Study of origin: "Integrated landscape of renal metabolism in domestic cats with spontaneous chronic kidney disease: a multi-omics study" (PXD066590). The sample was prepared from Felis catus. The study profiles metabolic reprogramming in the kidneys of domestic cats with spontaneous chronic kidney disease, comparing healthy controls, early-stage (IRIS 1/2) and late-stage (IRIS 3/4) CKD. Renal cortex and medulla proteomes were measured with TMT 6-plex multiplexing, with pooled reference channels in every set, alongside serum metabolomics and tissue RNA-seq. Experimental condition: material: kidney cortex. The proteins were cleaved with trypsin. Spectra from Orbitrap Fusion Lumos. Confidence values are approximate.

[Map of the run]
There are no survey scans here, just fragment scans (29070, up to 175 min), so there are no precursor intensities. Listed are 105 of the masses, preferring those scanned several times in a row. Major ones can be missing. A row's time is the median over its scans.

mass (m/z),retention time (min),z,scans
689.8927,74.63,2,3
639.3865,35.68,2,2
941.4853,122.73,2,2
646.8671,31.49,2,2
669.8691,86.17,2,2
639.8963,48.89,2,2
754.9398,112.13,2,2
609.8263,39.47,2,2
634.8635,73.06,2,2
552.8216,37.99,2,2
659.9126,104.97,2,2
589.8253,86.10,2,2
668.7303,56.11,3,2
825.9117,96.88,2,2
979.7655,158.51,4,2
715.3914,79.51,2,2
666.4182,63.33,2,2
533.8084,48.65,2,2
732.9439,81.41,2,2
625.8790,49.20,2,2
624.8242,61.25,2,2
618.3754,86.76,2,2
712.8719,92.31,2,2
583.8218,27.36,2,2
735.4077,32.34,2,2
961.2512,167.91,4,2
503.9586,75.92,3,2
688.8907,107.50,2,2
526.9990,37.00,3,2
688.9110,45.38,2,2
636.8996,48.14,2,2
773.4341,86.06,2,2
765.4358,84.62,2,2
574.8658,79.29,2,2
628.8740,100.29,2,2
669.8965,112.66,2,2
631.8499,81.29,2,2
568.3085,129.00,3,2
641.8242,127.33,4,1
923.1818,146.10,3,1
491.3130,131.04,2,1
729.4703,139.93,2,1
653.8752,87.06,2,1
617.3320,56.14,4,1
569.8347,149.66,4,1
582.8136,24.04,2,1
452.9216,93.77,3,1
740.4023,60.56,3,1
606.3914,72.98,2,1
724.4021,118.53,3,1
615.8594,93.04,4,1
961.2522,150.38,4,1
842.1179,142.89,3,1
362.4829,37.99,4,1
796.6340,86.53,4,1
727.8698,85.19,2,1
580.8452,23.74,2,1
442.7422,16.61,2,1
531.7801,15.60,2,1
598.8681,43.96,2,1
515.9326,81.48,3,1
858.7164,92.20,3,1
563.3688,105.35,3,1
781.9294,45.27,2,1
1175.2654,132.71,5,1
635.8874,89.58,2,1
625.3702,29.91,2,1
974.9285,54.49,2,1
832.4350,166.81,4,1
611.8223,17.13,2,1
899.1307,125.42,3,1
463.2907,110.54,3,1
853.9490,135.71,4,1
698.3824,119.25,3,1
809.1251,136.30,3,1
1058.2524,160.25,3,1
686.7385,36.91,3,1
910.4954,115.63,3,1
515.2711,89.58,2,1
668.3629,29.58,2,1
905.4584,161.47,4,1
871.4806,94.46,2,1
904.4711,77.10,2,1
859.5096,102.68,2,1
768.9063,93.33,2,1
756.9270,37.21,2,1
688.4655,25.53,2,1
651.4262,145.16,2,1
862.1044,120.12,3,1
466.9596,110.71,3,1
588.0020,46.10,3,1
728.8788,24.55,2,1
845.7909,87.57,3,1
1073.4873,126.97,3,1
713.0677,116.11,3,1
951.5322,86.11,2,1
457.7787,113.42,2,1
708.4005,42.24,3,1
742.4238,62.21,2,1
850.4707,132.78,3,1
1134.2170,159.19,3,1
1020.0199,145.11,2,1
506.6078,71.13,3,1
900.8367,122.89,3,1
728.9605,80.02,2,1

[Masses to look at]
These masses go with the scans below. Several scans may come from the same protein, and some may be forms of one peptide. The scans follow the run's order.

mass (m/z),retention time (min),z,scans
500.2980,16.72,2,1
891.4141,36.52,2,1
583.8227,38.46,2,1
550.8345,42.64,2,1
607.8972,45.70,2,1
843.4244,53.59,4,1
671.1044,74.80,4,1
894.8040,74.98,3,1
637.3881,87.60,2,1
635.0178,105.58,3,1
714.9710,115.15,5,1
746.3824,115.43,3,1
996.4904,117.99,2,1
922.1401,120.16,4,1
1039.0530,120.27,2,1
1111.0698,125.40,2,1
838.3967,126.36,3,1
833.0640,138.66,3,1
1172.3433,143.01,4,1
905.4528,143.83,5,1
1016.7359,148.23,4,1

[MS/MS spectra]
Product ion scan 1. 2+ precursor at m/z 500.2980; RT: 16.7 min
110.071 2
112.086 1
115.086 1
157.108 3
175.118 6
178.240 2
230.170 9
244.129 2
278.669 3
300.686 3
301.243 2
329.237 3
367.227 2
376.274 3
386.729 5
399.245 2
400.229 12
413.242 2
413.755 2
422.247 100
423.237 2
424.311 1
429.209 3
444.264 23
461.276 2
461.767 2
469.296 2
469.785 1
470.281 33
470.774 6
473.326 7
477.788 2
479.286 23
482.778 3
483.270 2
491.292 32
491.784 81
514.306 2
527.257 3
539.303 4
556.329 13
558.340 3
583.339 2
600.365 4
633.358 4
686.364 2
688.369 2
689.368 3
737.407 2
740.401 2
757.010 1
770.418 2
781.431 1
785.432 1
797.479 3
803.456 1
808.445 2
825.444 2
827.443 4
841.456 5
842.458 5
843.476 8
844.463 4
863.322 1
Proposed sequence: [TMT6plex]-VDRPGAR (0.80)
From: Alpha-methylacyl-CoA racemase (SLC45A2, A0ABI7Y157), if the peptide is right
Annotated peaks:
112.086,imm(R-NH3)
157.108,y1-H2O
175.118,y1
230.170,intact tag
278.669,y5++
301.243,a1
329.237,b1
400.229,y4
413.242,b6++
444.264,b2
491.292,precursor-H2O++
491.784,precursor-NH3++
539.303,y5-NH3
556.329,y5
583.339,b3-NH3
600.365,b3
737.407,b5-NH3
808.445,b6-NH3

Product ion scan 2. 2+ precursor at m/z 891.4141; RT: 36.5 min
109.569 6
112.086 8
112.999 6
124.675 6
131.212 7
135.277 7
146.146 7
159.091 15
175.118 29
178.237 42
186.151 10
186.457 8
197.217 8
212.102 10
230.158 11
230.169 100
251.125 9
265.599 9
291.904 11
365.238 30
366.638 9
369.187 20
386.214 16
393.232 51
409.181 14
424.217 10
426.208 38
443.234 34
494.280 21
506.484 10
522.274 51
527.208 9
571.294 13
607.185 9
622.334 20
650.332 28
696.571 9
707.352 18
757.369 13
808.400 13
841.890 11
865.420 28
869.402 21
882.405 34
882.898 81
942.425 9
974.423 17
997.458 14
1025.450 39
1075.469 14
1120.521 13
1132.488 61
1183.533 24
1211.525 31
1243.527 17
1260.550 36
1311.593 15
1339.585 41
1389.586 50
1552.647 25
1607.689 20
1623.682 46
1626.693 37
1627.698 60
Proposed sequence: [TMT6plex]-YEQGTGC[Carbamidomethyl]WQGPNR (0.99)
From: Glucosidase 2 subunit beta (PRKCSH, A0ABI7ZR54)
Annotated peaks:
112.086,imm(R-NH3)
159.091,imm(W)
175.118,y1
212.102,int(PN)
230.169,intact tag
365.238,a1
369.187,y3-NH3
386.214,y3
393.232,b1
426.208,y4-NH3
443.234,y4
494.280,a2
522.274,b2
571.294,y5
622.334,a3
650.332,b3
707.352,b4
757.369,y6
808.400,b5
865.420,b6
882.405,precursor-H2O++
882.898,precursor-NH3++
974.423,y8
997.458,a7
1025.450,b7
1075.469,y9
1132.488,y10
1183.533,a8
1211.525,b8
1243.527,y11-NH3
1260.550,y11
1311.593,a9
1339.585,b9
1389.586,y12
1607.689,b12

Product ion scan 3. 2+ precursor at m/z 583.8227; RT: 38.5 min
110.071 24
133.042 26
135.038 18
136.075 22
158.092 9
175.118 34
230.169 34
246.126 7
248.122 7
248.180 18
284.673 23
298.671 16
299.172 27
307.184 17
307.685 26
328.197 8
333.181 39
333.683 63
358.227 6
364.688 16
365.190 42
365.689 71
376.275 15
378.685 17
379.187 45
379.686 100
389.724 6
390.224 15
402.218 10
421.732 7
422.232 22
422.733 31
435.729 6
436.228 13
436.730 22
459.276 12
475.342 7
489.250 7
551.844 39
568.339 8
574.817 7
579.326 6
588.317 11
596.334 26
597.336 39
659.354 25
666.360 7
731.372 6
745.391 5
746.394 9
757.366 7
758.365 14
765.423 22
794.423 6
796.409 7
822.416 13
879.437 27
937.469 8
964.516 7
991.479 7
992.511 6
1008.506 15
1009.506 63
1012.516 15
Proposed sequence: [TMT6plex]-GDSVAYGLR (0.99)
From: Secreted phosphoprotein 1 (SPP1, A0ABI7YLQ3)
Annotated peaks:
136.075,imm(Y)
158.092,y1-NH3
175.118,y1
230.169,intact tag
328.197,y3-NH3
402.218,b2
489.250,b3
574.817,precursor-H2O++
579.326,y5
588.317,b4
659.354,b5
765.423,y7
794.423,a6
822.416,b6
879.437,b7

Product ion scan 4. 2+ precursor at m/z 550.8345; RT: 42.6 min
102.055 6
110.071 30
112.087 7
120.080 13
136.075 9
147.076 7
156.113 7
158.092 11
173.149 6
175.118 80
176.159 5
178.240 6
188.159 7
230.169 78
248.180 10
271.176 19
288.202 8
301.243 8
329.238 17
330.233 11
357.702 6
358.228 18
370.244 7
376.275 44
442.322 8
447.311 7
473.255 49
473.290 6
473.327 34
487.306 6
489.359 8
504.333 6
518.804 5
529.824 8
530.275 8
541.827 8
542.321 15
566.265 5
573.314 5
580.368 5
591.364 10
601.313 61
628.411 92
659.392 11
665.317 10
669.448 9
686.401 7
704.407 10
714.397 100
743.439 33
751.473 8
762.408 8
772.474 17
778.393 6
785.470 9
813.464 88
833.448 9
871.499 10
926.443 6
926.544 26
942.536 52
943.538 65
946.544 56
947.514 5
Proposed sequence: [TMT6plex]-QDGALVLR (0.99)
From: Alpha-methylacyl-CoA racemase (SLC45A2, A0ABI7Y157)
Annotated peaks:
112.087,imm(R-NH3)
158.092,y1-NH3
175.118,y1
230.169,intact tag
271.176,y2-NH3
288.202,y2
330.233,a1
358.228,b1
370.244,y3-NH3
473.255,b2
530.275,b3
541.827,precursor-H2O++
542.321,precursor-NH3++
573.314,a4
601.313,b4
628.411,y6
686.401,a5
714.397,b5
743.439,y7
785.470,a6
813.464,b6
926.544,b7

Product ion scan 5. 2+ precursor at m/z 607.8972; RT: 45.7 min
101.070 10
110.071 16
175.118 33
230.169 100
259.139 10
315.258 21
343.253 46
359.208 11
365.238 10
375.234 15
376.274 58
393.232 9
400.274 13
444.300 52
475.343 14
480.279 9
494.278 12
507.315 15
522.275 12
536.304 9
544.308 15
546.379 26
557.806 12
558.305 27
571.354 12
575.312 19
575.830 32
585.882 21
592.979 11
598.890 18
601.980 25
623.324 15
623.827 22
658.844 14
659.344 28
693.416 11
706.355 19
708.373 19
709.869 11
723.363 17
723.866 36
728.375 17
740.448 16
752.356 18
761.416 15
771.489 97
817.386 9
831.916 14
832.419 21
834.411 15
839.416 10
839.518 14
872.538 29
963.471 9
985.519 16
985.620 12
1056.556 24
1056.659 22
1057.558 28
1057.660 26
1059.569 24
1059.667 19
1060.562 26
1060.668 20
Proposed sequence: [TMT6plex]-LTPQAVK[TMT6plex] (0.99)
From: Eukaryotic translation initiation factor 2 subunit 1 (EIF2S1, A0ABI8AB23)
Annotated peaks:
101.070,imm(Q)
230.169,intact tag
315.258,a1
343.253,b1
376.274,y1
444.300,b2
475.343,y2
546.379,y3
598.890,precursor-H2O++
740.448,b5
771.489,y5
839.518,b6
872.538,y6

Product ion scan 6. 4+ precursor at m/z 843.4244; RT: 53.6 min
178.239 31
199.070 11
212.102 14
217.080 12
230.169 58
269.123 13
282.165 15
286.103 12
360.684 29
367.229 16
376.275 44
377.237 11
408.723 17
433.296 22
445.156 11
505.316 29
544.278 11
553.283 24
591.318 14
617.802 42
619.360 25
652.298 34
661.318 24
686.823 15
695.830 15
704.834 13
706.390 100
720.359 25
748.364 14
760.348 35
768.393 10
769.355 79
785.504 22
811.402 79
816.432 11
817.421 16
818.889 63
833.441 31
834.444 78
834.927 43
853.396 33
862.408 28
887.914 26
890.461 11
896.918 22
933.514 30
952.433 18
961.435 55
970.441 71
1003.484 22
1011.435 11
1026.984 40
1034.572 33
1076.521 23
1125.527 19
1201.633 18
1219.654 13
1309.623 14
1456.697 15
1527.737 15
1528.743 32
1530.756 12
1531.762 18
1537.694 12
Proposed sequence: [TMT6plex]-HSHEIGSQESSEVSSELVGQTVQSNEK[TMT6plex] (0.99)
From: Secreted phosphoprotein 1 (SPP1, A0ABI7YLQ3)
Annotated peaks:
199.070,int(ES-H2O)
217.080,int(ES)
230.169,intact tag
360.684,b4++
367.229,b1
376.275,y1
408.723,y5-H2O++
505.316,y2
544.278,b8-H2O++
553.283,b8++
591.318,b3
617.802,b9++
619.360,y3
661.318,b10++
695.830,b11-H2O++
704.834,b11++
706.390,y4
720.359,b4
760.348,b12-H2O++
769.355,b12++
816.432,y5-H2O
817.421,y5-NH3
818.889,b13++
833.441,b5
834.444,y5
853.396,b14-H2O++
862.408,b14++
890.461,b6
896.918,b15-H2O++
933.514,y6
961.435,b16-H2O++
970.441,b16++
1026.984,b17++
1034.572,y7
1076.521,b18++
1201.633,y9-H2O
1219.654,y9
1537.694,b12

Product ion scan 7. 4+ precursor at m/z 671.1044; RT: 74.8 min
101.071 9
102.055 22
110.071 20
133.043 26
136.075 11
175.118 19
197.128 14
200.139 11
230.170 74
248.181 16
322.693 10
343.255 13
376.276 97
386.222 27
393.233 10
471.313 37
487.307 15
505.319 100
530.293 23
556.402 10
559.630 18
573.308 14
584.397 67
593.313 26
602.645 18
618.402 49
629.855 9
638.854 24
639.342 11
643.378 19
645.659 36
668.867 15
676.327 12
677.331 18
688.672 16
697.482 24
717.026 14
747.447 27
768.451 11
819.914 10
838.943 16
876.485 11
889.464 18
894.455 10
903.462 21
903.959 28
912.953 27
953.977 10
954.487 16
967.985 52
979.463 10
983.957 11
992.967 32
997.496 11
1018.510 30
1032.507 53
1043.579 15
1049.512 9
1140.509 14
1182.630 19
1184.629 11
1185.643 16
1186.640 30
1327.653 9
Proposed sequence: [TMT6plex]-LQLLC[Carbamidomethyl]GEHRPENEEELEK[TMT6plex] (0.99)
From: Metaxin-1 (A0ABI7X0A5)
Annotated peaks:
101.071,imm(Q)
102.055,imm(E)
110.071,imm(H)
133.043,imm(C(cam))
230.170,intact tag
343.255,b1
376.276,y1
471.313,b2
487.307,y2-H2O
505.319,y2
556.402,a3
559.630,b12+++
584.397,b3
602.645,b13+++
618.402,y3
645.659,b14+++
668.867,b9++
688.672,b15+++
697.482,b4
747.447,y4
819.914,y11++
838.943,b12++
876.485,y5
894.455,b13-H2O++
903.462,b13++
903.959,b13++ isotope
912.953,y13++
967.985,b14++
983.957,y14-H2O++
992.967,y14++
1032.507,b15++
1043.579,b7
1049.512,y15++
1327.653,y9-H2O

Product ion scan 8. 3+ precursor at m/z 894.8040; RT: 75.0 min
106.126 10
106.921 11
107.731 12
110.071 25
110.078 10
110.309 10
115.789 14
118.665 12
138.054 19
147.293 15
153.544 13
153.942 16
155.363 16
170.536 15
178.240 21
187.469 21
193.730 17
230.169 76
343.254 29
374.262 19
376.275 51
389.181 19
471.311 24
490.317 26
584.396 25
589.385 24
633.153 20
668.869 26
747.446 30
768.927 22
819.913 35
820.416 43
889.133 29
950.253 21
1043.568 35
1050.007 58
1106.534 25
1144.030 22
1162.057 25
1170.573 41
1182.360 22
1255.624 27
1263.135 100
Proposed sequence: [TMT6plex]-LQLLC[Carbamidomethyl]GEHRPENEEELEK[TMT6plex] with an M+1 precursor (0.85)
From: Metaxin-1 (A0ABI7X0A5)
Annotated peaks:
110.071,imm(H)
230.169,intact tag
343.254,b1
376.275,y1
471.311,b2
584.396,b3
668.869,b9++
747.446,y4
819.913,y11++
820.416,y11++ isotope
1043.568,b7

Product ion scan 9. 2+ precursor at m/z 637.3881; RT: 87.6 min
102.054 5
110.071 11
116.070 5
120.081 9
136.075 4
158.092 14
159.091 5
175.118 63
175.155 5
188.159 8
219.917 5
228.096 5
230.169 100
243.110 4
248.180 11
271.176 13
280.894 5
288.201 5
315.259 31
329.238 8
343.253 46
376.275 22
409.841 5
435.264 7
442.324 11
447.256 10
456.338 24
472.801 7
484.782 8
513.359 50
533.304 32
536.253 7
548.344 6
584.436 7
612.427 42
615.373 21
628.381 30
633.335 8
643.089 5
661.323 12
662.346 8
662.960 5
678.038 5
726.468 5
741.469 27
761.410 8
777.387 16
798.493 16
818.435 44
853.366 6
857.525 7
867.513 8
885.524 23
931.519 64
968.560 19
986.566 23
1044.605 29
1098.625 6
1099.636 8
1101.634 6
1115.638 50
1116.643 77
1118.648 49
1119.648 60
Proposed sequence: [TMT6plex]-LLGVEGSTLR (0.99)
From: Myosin IC (MYO1C, A0ABI8ALD7)
Annotated peaks:
102.054,imm(E)
158.092,y1-NH3
175.118,y1
230.169,intact tag
271.176,y2-NH3
288.201,y2
315.259,a1
343.253,b1
456.338,b2
513.359,b3
533.304,y5
584.436,a4
612.427,b4
628.381,precursor-H2O++
662.346,y6
741.469,b5
761.410,y7
798.493,b6
818.435,y8
857.525,a7
867.513,b7-H2O
885.524,b7
931.519,y9
968.560,b8-H2O
986.566,b8

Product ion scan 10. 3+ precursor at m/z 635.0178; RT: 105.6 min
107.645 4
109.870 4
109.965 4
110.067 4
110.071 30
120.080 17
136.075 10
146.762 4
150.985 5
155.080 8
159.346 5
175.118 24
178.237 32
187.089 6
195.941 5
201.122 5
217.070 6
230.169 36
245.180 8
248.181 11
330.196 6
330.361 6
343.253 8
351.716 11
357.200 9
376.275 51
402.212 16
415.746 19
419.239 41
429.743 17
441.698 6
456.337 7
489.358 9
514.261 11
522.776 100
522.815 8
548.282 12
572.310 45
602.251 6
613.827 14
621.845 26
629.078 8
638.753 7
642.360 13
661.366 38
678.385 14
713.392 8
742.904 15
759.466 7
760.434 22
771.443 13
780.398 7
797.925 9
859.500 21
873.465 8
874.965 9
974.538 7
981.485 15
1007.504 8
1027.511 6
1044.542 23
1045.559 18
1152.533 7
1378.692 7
Proposed sequence: [TMT6plex]-RLC[Carbamidomethyl]AQADVVLEPFR (0.99)
From: Alpha-methylacyl-CoA racemase (SLC45A2, A0ABI7Y157)
Annotated peaks:
120.080,imm(F)
175.118,y1
230.169,intact tag
330.196,b3++
357.200,b4-NH3++
402.212,y3-NH3
419.239,y3
429.743,b5++
514.261,b7-NH3++
522.776,b7++
548.282,y4
572.310,b8++
613.827,y11-H2O++
621.845,b9++
642.360,b3-NH3
661.366,y5
678.385,b10++
713.392,b4-NH3
742.904,b11++
760.434,y6
859.500,y7
974.538,y8
1027.511,b7-NH3
1044.542,b7
1045.559,y9

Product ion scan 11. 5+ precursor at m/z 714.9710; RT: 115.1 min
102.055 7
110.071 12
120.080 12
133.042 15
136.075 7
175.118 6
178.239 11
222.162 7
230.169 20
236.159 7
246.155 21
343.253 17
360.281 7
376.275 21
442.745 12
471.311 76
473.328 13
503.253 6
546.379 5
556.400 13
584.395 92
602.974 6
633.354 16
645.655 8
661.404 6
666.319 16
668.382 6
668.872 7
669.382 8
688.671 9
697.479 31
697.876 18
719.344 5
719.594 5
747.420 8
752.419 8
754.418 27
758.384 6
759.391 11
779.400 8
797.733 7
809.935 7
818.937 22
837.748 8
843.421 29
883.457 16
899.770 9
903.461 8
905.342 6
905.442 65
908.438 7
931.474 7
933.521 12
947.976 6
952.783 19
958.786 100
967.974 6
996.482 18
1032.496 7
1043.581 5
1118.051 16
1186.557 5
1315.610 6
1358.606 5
Against scan 7, this peptide measures about 889.43 Da heavier. Shared peaks include scan 7's b4, b7, b9++, b13++, b14++, b14+++, b15++ and b15+++.
Proposed sequence: [TMT6plex]-LQLLC[Carbamidomethyl]GEHRPENEEELEK[TMT6plex]ELYQEAR (0.99)
From: Metaxin-1 (A0ABI7X0A5)
Annotated peaks:
102.055,imm(E)
110.071,imm(H)
133.042,imm(C(cam))
136.075,imm(Y)
175.118,y1
230.169,intact tag
246.155,y2
343.253,b1
471.311,b2
503.253,y4
556.400,a3
584.395,b3
633.354,y8++
645.655,b14+++
666.319,y5
668.872,b9++
688.671,b15+++
697.479,b4
697.876,y9++
754.418,y10++
779.400,y6
797.733,y17+++
809.935,y11-H2O++
818.937,y11++
843.421,y18+++
883.457,y12++
903.461,b13++
905.442,y20+++
908.438,y7
931.474,b19+++
947.976,y13++
958.786,y21+++
967.974,b14++
996.482,y22+++
1032.496,b15++
1043.581,b7
1118.051,y16++

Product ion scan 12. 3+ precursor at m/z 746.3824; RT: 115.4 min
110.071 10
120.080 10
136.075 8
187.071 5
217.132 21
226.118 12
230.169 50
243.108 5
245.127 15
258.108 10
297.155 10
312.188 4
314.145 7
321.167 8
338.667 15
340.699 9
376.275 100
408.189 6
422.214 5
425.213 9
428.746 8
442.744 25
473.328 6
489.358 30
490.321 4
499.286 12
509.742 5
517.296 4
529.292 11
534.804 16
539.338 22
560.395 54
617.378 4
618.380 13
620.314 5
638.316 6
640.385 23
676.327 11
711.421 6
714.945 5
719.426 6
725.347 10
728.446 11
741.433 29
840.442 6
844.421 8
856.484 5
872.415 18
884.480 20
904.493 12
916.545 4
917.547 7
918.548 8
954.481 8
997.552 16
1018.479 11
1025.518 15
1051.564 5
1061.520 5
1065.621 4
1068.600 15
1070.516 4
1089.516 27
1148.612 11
Proposed sequence: [TMT6plex]-GQNM[Oxidation]LDGGAPFYTTYK[TMT6plex] (0.99)
From: Alpha-methylacyl-CoA racemase (SLC45A2, A0ABI7Y157)
Annotated peaks:
120.080,imm(F)
136.075,imm(Y)
226.118,int(GAP)
230.169,intact tag
376.275,y1
408.189,int(PFY)
529.292,b3
539.338,y2
640.385,y3
676.327,b4
741.433,y4
840.442,b6-CH4SO
904.493,y5
954.481,b8-CH4SO
1018.479,b8
1025.518,b9-CH4SO
1051.564,y6
1061.520,a9
1089.516,b9
1148.612,y7

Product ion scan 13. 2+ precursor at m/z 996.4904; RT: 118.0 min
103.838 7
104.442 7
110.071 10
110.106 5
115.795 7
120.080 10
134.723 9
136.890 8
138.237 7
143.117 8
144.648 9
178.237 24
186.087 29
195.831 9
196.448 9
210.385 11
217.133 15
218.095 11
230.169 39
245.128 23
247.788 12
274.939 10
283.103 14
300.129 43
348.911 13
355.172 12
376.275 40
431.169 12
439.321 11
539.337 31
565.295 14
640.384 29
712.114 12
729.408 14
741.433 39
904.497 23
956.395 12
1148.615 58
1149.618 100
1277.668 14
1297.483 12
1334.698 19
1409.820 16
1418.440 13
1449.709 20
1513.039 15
Against scan 12, the neutral mass is about 245.16 Da lighter. Recurring here: that scan's y1, y2, y3, y4, y5 and y7. Shifted by that mass: that scan's b4 to 431.169.
Proposed sequence: GQNMLDGGAPFYTTYK[TMT6plex] (0.99)
From: Alpha-methylacyl-CoA racemase (SLC45A2, A0ABI7Y157)
Annotated peaks:
120.080,imm(F)
186.087,b2
230.169,intact tag
283.103,b3-NH3
300.129,b3
376.275,y1
431.169,b4
539.337,y2
640.384,y3
741.433,y4
904.497,y5
1148.615,y7

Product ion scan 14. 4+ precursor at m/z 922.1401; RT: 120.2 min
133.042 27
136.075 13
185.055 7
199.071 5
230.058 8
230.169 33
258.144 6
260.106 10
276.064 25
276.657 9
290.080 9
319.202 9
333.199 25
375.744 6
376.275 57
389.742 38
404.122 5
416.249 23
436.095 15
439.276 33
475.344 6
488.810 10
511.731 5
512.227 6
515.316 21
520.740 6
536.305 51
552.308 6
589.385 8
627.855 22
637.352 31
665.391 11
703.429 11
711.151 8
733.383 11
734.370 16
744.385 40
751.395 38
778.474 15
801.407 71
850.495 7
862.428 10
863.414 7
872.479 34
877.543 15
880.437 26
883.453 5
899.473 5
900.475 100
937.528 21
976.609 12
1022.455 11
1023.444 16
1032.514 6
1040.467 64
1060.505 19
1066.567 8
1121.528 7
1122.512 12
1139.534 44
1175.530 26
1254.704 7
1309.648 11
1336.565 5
Proposed sequence: [TMT6plex]-WVNDGVC[Carbamidomethyl]DC[Carbamidomethyl]C[Carbamidomethyl]DGTDEYNSGIVC[Carbamidomethyl]ENTC[Carbamidomethyl]K[TMT6plex] (0.99)
From: Glucosidase 2 subunit beta (PRKCSH, A0ABI7ZR54)
Annotated peaks:
133.042,imm(C(cam))
136.075,imm(Y)
230.169,intact tag
258.144,int(SGI)
260.106,int(VC[Carbamidomethyl])
276.064,int(C[Carbamidomethyl]D)
290.080,int(C[Carbamidomethyl]E)
376.275,y1
404.122,int(C[Carbamidomethyl]EN)
416.249,b1
436.095,int(C[Carbamidomethyl]DC[Carbamidomethyl])
511.731,y6-H2O++
512.227,y6-NH3++
515.316,b2
520.740,y6++
536.305,y2
637.352,y3
733.383,y4-H2O
734.370,y4-NH3
744.385,b4
751.395,y4
801.407,b5
862.428,y5-H2O
863.414,y5-NH3
872.479,a6
880.437,y5
883.453,b6-NH3
900.475,b6
1022.455,y6-H2O
1023.444,y6-NH3
1032.514,a7
1040.467,y6
1060.505,b7
1121.528,y7-H2O
1122.512,y7-NH3
1139.534,y7
1175.530,b8
1309.648,y9
Probable co-eluting peptide: [TMT6plex]-GAHGIIVVYDVTDQESFNNVK[TMT6plex], charge 3, m/z 921.83; its peaks: y2 475.344, b4 552.308, y3 589.385, b5 665.391, y4 703.429, b6 778.474, y5 850.495, b7 877.543, y6 937.528, b8 976.609, y7 1066.567, b10 1254.704

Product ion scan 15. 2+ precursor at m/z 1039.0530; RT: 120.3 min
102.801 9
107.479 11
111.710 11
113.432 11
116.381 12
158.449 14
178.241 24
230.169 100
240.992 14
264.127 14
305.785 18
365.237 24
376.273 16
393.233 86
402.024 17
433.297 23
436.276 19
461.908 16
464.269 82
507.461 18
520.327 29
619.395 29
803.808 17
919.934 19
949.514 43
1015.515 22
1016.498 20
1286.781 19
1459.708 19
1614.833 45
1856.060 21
Proposed sequence: [TMT6plex]-YAPSGFYIASGDVSGK[TMT6plex] (0.99)
From: WD repeat domain 1 (WDR1, A0ABI7ZXA9)
Annotated peaks:
230.169,intact tag
365.237,a1
376.273,y1
393.233,b1
433.297,y2
436.276,a2
464.269,b2
520.327,y3
619.395,y4
949.514,y8
1015.515,b7

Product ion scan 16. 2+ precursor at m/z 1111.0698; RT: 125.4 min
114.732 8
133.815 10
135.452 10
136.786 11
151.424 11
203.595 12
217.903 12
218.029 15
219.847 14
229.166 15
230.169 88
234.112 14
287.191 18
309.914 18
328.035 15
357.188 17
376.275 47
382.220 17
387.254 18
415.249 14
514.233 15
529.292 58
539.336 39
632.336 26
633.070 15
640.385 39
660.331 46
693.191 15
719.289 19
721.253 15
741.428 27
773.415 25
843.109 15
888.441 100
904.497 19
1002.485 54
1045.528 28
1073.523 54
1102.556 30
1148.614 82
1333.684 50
Compared with scan 13, this peptide measures about 229.16 Da heavier. Shared peaks include scan 13's y1, y2, y3, y4, y5 and y7. Shifted by that mass: that scan's b2 to 415.249, b3 to 529.292, b4 to 660.331.
Proposed sequence: [TMT6plex]-GQNMLDGGAPFYTTYK[TMT6plex] (0.99)
From: Alpha-methylacyl-CoA racemase (SLC45A2, A0ABI7Y157)
Annotated peaks:
230.169,intact tag
287.191,b1
376.275,y1
387.254,a2
415.249,b2
529.292,b3
539.336,y2
632.336,a4
640.385,y3
660.331,b4
741.428,y4
773.415,b5
888.441,b6
904.497,y5
1002.485,b8
1045.528,a9
1073.523,b9
1102.556,precursor-NH3++
1148.614,y7
1333.684,y10

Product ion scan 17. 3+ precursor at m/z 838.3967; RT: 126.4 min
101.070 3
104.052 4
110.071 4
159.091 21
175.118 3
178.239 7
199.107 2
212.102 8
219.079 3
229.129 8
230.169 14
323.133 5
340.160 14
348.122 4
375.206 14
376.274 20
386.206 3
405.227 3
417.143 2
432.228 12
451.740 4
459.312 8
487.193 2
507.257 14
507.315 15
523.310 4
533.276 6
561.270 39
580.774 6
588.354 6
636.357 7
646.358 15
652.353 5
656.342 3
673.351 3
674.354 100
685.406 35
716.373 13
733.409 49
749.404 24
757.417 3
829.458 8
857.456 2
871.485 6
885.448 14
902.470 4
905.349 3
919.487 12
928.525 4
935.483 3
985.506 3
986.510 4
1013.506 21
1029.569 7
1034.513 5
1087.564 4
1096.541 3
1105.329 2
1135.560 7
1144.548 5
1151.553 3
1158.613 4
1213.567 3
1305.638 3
Proposed sequence: [TMT6plex]-SDELPNQMSM[Oxidation]TDWPEMK[TMT6plex] (0.90); else [TMT6plex]-SDELPNQM[Oxidation]SMTDWPEMK[TMT6plex] (0.10)
From: Alpha-methylacyl-CoA racemase (SLC45A2, A0ABI7Y157)
Annotated peaks (top candidate):
101.070,imm(Q)
104.052,imm(M)
159.091,imm(W)
212.102,int(PN)
219.079,int(MS)
230.169,intact tag
340.160,int(PNQ)
376.274,y1
432.228,b2
507.315,y2
533.276,a3
561.270,b3
636.357,y3
646.358,a4
656.342,b4-H2O
674.354,b4
733.409,y4
857.456,a6
885.448,b6
902.470,y5-NH3
919.487,y5
985.506,a7
986.510,a7 isotope
1013.506,b7
1034.513,y6
1135.560,y7
1144.548,b8
1213.567,b9-H2O
1305.638,y9-CH4SO

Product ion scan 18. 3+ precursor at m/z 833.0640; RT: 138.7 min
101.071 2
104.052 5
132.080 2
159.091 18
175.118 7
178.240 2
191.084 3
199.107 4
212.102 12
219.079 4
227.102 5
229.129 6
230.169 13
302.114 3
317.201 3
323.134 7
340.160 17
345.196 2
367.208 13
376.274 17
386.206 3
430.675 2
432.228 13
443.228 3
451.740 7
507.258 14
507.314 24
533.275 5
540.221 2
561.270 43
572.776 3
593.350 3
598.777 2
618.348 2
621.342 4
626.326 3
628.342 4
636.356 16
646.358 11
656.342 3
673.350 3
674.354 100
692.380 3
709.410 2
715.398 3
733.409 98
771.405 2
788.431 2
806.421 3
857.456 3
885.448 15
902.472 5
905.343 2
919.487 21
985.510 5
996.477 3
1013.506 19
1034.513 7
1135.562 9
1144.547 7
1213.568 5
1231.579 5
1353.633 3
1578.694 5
Relative to scan 17, this peptide measures about 16.00 Da lighter. The peaks in common include that scan's b8, y1, y2, y3, y4, y5, y6 and y7.
Proposed sequence: [TMT6plex]-SDELPNQMSMTDWPEMK[TMT6plex] (0.99)
From: Alpha-methylacyl-CoA racemase (SLC45A2, A0ABI7Y157)
Annotated peaks:
101.071,imm(Q)
104.052,imm(M)
159.091,imm(W)
191.084,int(MS-CO)
199.107,int(PE-CO)
212.102,int(PN)
219.079,int(MS)
227.102,int(PE)
230.169,intact tag
302.114,int(DW)
317.201,b1
340.160,int(PNQ)
367.208,y4++
376.274,y1
432.228,b2
507.314,y2
533.275,a3
561.270,b3
618.348,y3-H2O
636.356,y3
646.358,a4
656.342,b4-H2O
674.354,b4
715.398,y4-H2O
733.409,y4
771.405,b5
857.456,a6
885.448,b6
919.487,y5
985.510,a7
996.477,b7-NH3
1013.506,b7
1034.513,y6
1135.562,y7
1144.547,b8
1213.568,b9-H2O
1231.579,b9
1353.633,y9
1578.694,b12

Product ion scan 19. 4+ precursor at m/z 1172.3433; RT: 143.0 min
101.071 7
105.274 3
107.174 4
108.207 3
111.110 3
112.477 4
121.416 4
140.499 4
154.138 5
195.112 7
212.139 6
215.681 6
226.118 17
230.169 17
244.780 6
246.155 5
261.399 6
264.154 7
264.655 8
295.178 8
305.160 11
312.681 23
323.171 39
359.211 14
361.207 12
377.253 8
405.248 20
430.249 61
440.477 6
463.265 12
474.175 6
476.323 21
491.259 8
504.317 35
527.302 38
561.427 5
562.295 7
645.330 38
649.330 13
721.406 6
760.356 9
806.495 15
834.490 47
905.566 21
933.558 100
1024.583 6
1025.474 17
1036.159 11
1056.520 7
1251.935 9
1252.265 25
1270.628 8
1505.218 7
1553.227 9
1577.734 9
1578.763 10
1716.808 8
Proposed sequence: [TMT6plex]-EAPPPLVPPQPAASPPEEDK[TMT6plex]MPPYDEQTQAFIDAAQEAR (0.90)
From: Glucosidase 2 subunit beta (PRKCSH, A0ABI7ZR54)
Annotated peaks:
101.071,imm(Q)
195.112,int(PP)
226.118,int(PQ)
230.169,intact tag
246.155,y2
323.171,y6++
359.211,b1
405.248,int(PPPL)
430.249,b2
491.259,int(PPQPA)
504.317,int(PPPLV)
527.302,b3
562.295,int(PPQPAA)
645.330,y6
721.406,b5
760.356,y7
806.495,a6
834.490,b6
905.566,a7
933.558,b7
1025.474,y18++
1251.935,y32+++
1252.265,y32+++ isotope
1553.227,y25++

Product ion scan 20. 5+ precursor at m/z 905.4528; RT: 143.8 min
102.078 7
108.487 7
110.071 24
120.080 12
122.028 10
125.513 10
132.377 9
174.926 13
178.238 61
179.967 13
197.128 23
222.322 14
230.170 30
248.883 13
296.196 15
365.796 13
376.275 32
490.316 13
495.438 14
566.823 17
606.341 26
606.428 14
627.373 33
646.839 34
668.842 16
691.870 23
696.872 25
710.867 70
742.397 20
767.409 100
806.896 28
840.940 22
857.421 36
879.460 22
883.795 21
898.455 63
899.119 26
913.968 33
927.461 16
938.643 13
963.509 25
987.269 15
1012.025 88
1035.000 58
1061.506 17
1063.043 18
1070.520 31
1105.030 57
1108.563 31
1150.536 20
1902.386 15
Proposed sequence: [TMT6plex]-TK[TMT6plex]EEWC[Carbamidomethyl]QIFDGTDAC[Carbamidomethyl]VTPVLTFEEVTQHDHNK[TMT6plex] with an M+1 precursor (0.99)
From: Alpha-methylacyl-CoA racemase (SLC45A2, A0ABI7Y157)
Annotated peaks:
110.071,imm(H)
120.080,imm(F)
197.128,int(PV)
230.170,intact tag
376.275,y1
490.316,y2
566.823,b5++
627.373,y3
646.839,b6++
668.842,y9++
710.867,b7++
742.397,y4
767.409,b8++
806.896,y11++
840.940,b9++
857.421,y12++
879.460,y5
898.455,b10++
913.968,y13++
1012.025,y15++
1035.000,b13++
1061.506,b14-H2O++
1070.520,b14++
1108.563,y7
1150.536,b15++

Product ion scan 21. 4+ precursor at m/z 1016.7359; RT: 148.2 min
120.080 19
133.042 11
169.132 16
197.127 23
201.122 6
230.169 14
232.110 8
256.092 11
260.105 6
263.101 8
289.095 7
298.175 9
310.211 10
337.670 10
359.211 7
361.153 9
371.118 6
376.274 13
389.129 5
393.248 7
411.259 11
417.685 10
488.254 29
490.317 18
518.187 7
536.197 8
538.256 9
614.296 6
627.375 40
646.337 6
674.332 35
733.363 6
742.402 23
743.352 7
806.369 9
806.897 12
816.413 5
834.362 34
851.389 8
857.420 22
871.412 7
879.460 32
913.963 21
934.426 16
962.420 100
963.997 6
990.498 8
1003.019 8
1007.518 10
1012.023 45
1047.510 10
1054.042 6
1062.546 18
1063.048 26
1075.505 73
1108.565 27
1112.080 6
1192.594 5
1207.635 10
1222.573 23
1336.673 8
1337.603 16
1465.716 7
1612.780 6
Proposed sequence: [TMT6plex]-EEWC[Carbamidomethyl]QIFDGTDAC[Carbamidomethyl]VTPVLTFEEVTQHDHNK[TMT6plex] (0.99)
From: Alpha-methylacyl-CoA racemase (SLC45A2, A0ABI7Y157)
Annotated peaks:
120.080,imm(F)
133.042,imm(C(cam))
169.132,int(PV-CO)
197.127,int(PV)
201.122,int(VT)
230.169,intact tag
232.110,int(C[Carbamidomethyl]V-CO)
260.105,int(C[Carbamidomethyl]V)
263.101,int(FD)
289.095,int(C[Carbamidomethyl]Q)
298.175,int(VTP)
310.211,int(PVL)
359.211,b1
361.153,int(C[Carbamidomethyl]VT)
376.274,y1
389.129,int(DGTD)
411.259,int(TPVL)
488.254,b2
490.317,y2
627.375,y3
646.337,a3
674.332,b3
733.363,y10++
742.402,y4
806.369,a4
806.897,y11++
834.362,b4
857.420,y12++
879.460,y5
913.963,y13++
934.426,a5
962.420,b5
990.498,y6-NH3
1003.019,y15-H2O++
1007.518,y6
1012.023,y15++
1047.510,a6
1054.042,y16-NH3++
1062.546,y16++
1063.048,y16++ isotope
1075.505,b6
1108.565,y7
1112.080,y17++
1207.635,y8
1222.573,b7
1336.673,y9
1337.603,b8
1465.716,y10
1612.780,y11

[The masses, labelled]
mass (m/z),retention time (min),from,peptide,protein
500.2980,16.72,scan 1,[TMT6plex]-VDRPGAR (uncertain),"SLC45A2, if the peptide is right"
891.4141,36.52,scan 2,[TMT6plex]-YEQGTGC[Carbamidomethyl]WQGPNR,PRKCSH
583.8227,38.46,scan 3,[TMT6plex]-GDSVAYGLR,SPP1
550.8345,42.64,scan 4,[TMT6plex]-QDGALVLR,SLC45A2
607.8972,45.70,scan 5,[TMT6plex]-LTPQAVK[TMT6plex],EIF2S1
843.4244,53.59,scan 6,[TMT6plex]-HSHEIGSQESSEVSSELVGQTVQSNEK[TMT6plex],SPP1
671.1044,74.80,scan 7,[TMT6plex]-LQLLC[Carbamidomethyl]GEHRPENEEELEK[TMT6plex],Metaxin-1 (A0ABI7X0A5)
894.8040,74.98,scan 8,[TMT6plex]-LQLLC[Carbamidomethyl]GEHRPENEEELEK[TMT6plex] with an M+1 precursor,Metaxin-1 (A0ABI7X0A5)
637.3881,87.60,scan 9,[TMT6plex]-LLGVEGSTLR,MYO1C
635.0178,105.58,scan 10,[TMT6plex]-RLC[Carbamidomethyl]AQADVVLEPFR,SLC45A2
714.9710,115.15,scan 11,[TMT6plex]-LQLLC[Carbamidomethyl]GEHRPENEEELEK[TMT6plex]ELYQEAR,Metaxin-1 (A0ABI7X0A5)
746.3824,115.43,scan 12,[TMT6plex]-GQNM[Oxidation]LDGGAPFYTTYK[TMT6plex],SLC45A2
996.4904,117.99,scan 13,GQNMLDGGAPFYTTYK[TMT6plex],SLC45A2
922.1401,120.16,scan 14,[TMT6plex]-WVNDGVC[Carbamidomethyl]DC[Carbamidomethyl]C[Carbamidomethyl]DGTDEYNSGIVC[Carbamidomethyl]ENTC[Carbamidomethyl]K[TMT6plex],PRKCSH
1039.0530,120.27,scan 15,[TMT6plex]-YAPSGFYIASGDVSGK[TMT6plex],WDR1
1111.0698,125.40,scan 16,[TMT6plex]-GQNMLDGGAPFYTTYK[TMT6plex],SLC45A2
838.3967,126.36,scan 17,[TMT6plex]-SDELPNQMSM[Oxidation]TDWPEMK[TMT6plex] (site uncertain),SLC45A2
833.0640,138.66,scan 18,[TMT6plex]-SDELPNQMSMTDWPEMK[TMT6plex],SLC45A2
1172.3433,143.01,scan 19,[TMT6plex]-EAPPPLVPPQPAASPPEEDK[TMT6plex]MPPYDEQTQAFIDAAQEAR,PRKCSH
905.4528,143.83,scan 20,[TMT6plex]-TK[TMT6plex]EEWC[Carbamidomethyl]QIFDGTDAC[Carbamidomethyl]VTPVLTFEEVTQHDHNK[TMT6plex] with an M+1 precursor,SLC45A2
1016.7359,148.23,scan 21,[TMT6plex]-EEWC[Carbamidomethyl]QIFDGTDAC[Carbamidomethyl]VTPVLTFEEVTQHDHNK[TMT6plex],SLC45A2

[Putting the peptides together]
- Scans 2, 14 and 19: 3 peptides of Glucosidase 2 subunit beta (PRKCSH, A0ABI7ZR54). These scans cover residues 90-116, 370-408 and 499-511 of its 562 residues.
- Scans 3 and 6: 2 peptides of Secreted phosphoprotein 1 (SPP1, A0ABI7YLQ3). These scans cover residues 145-153 and 242-268 of its 299 residues.
- Scans 4, 10, 12, 13, 16, 17, 18, 20 and 21: 6 peptides of Alpha-methylacyl-CoA racemase (SLC45A2, A0ABI7Y157). These scans cover residues 60-81, 209-224, 252-268 and 279-310 of its 362 residues. Scan 1 may belong here too.
- Scans 7, 8 and 11: 2 peptides of Metaxin-1 (A0ABI7X0A5). These scans cover residues 328-352 of its 494 residues.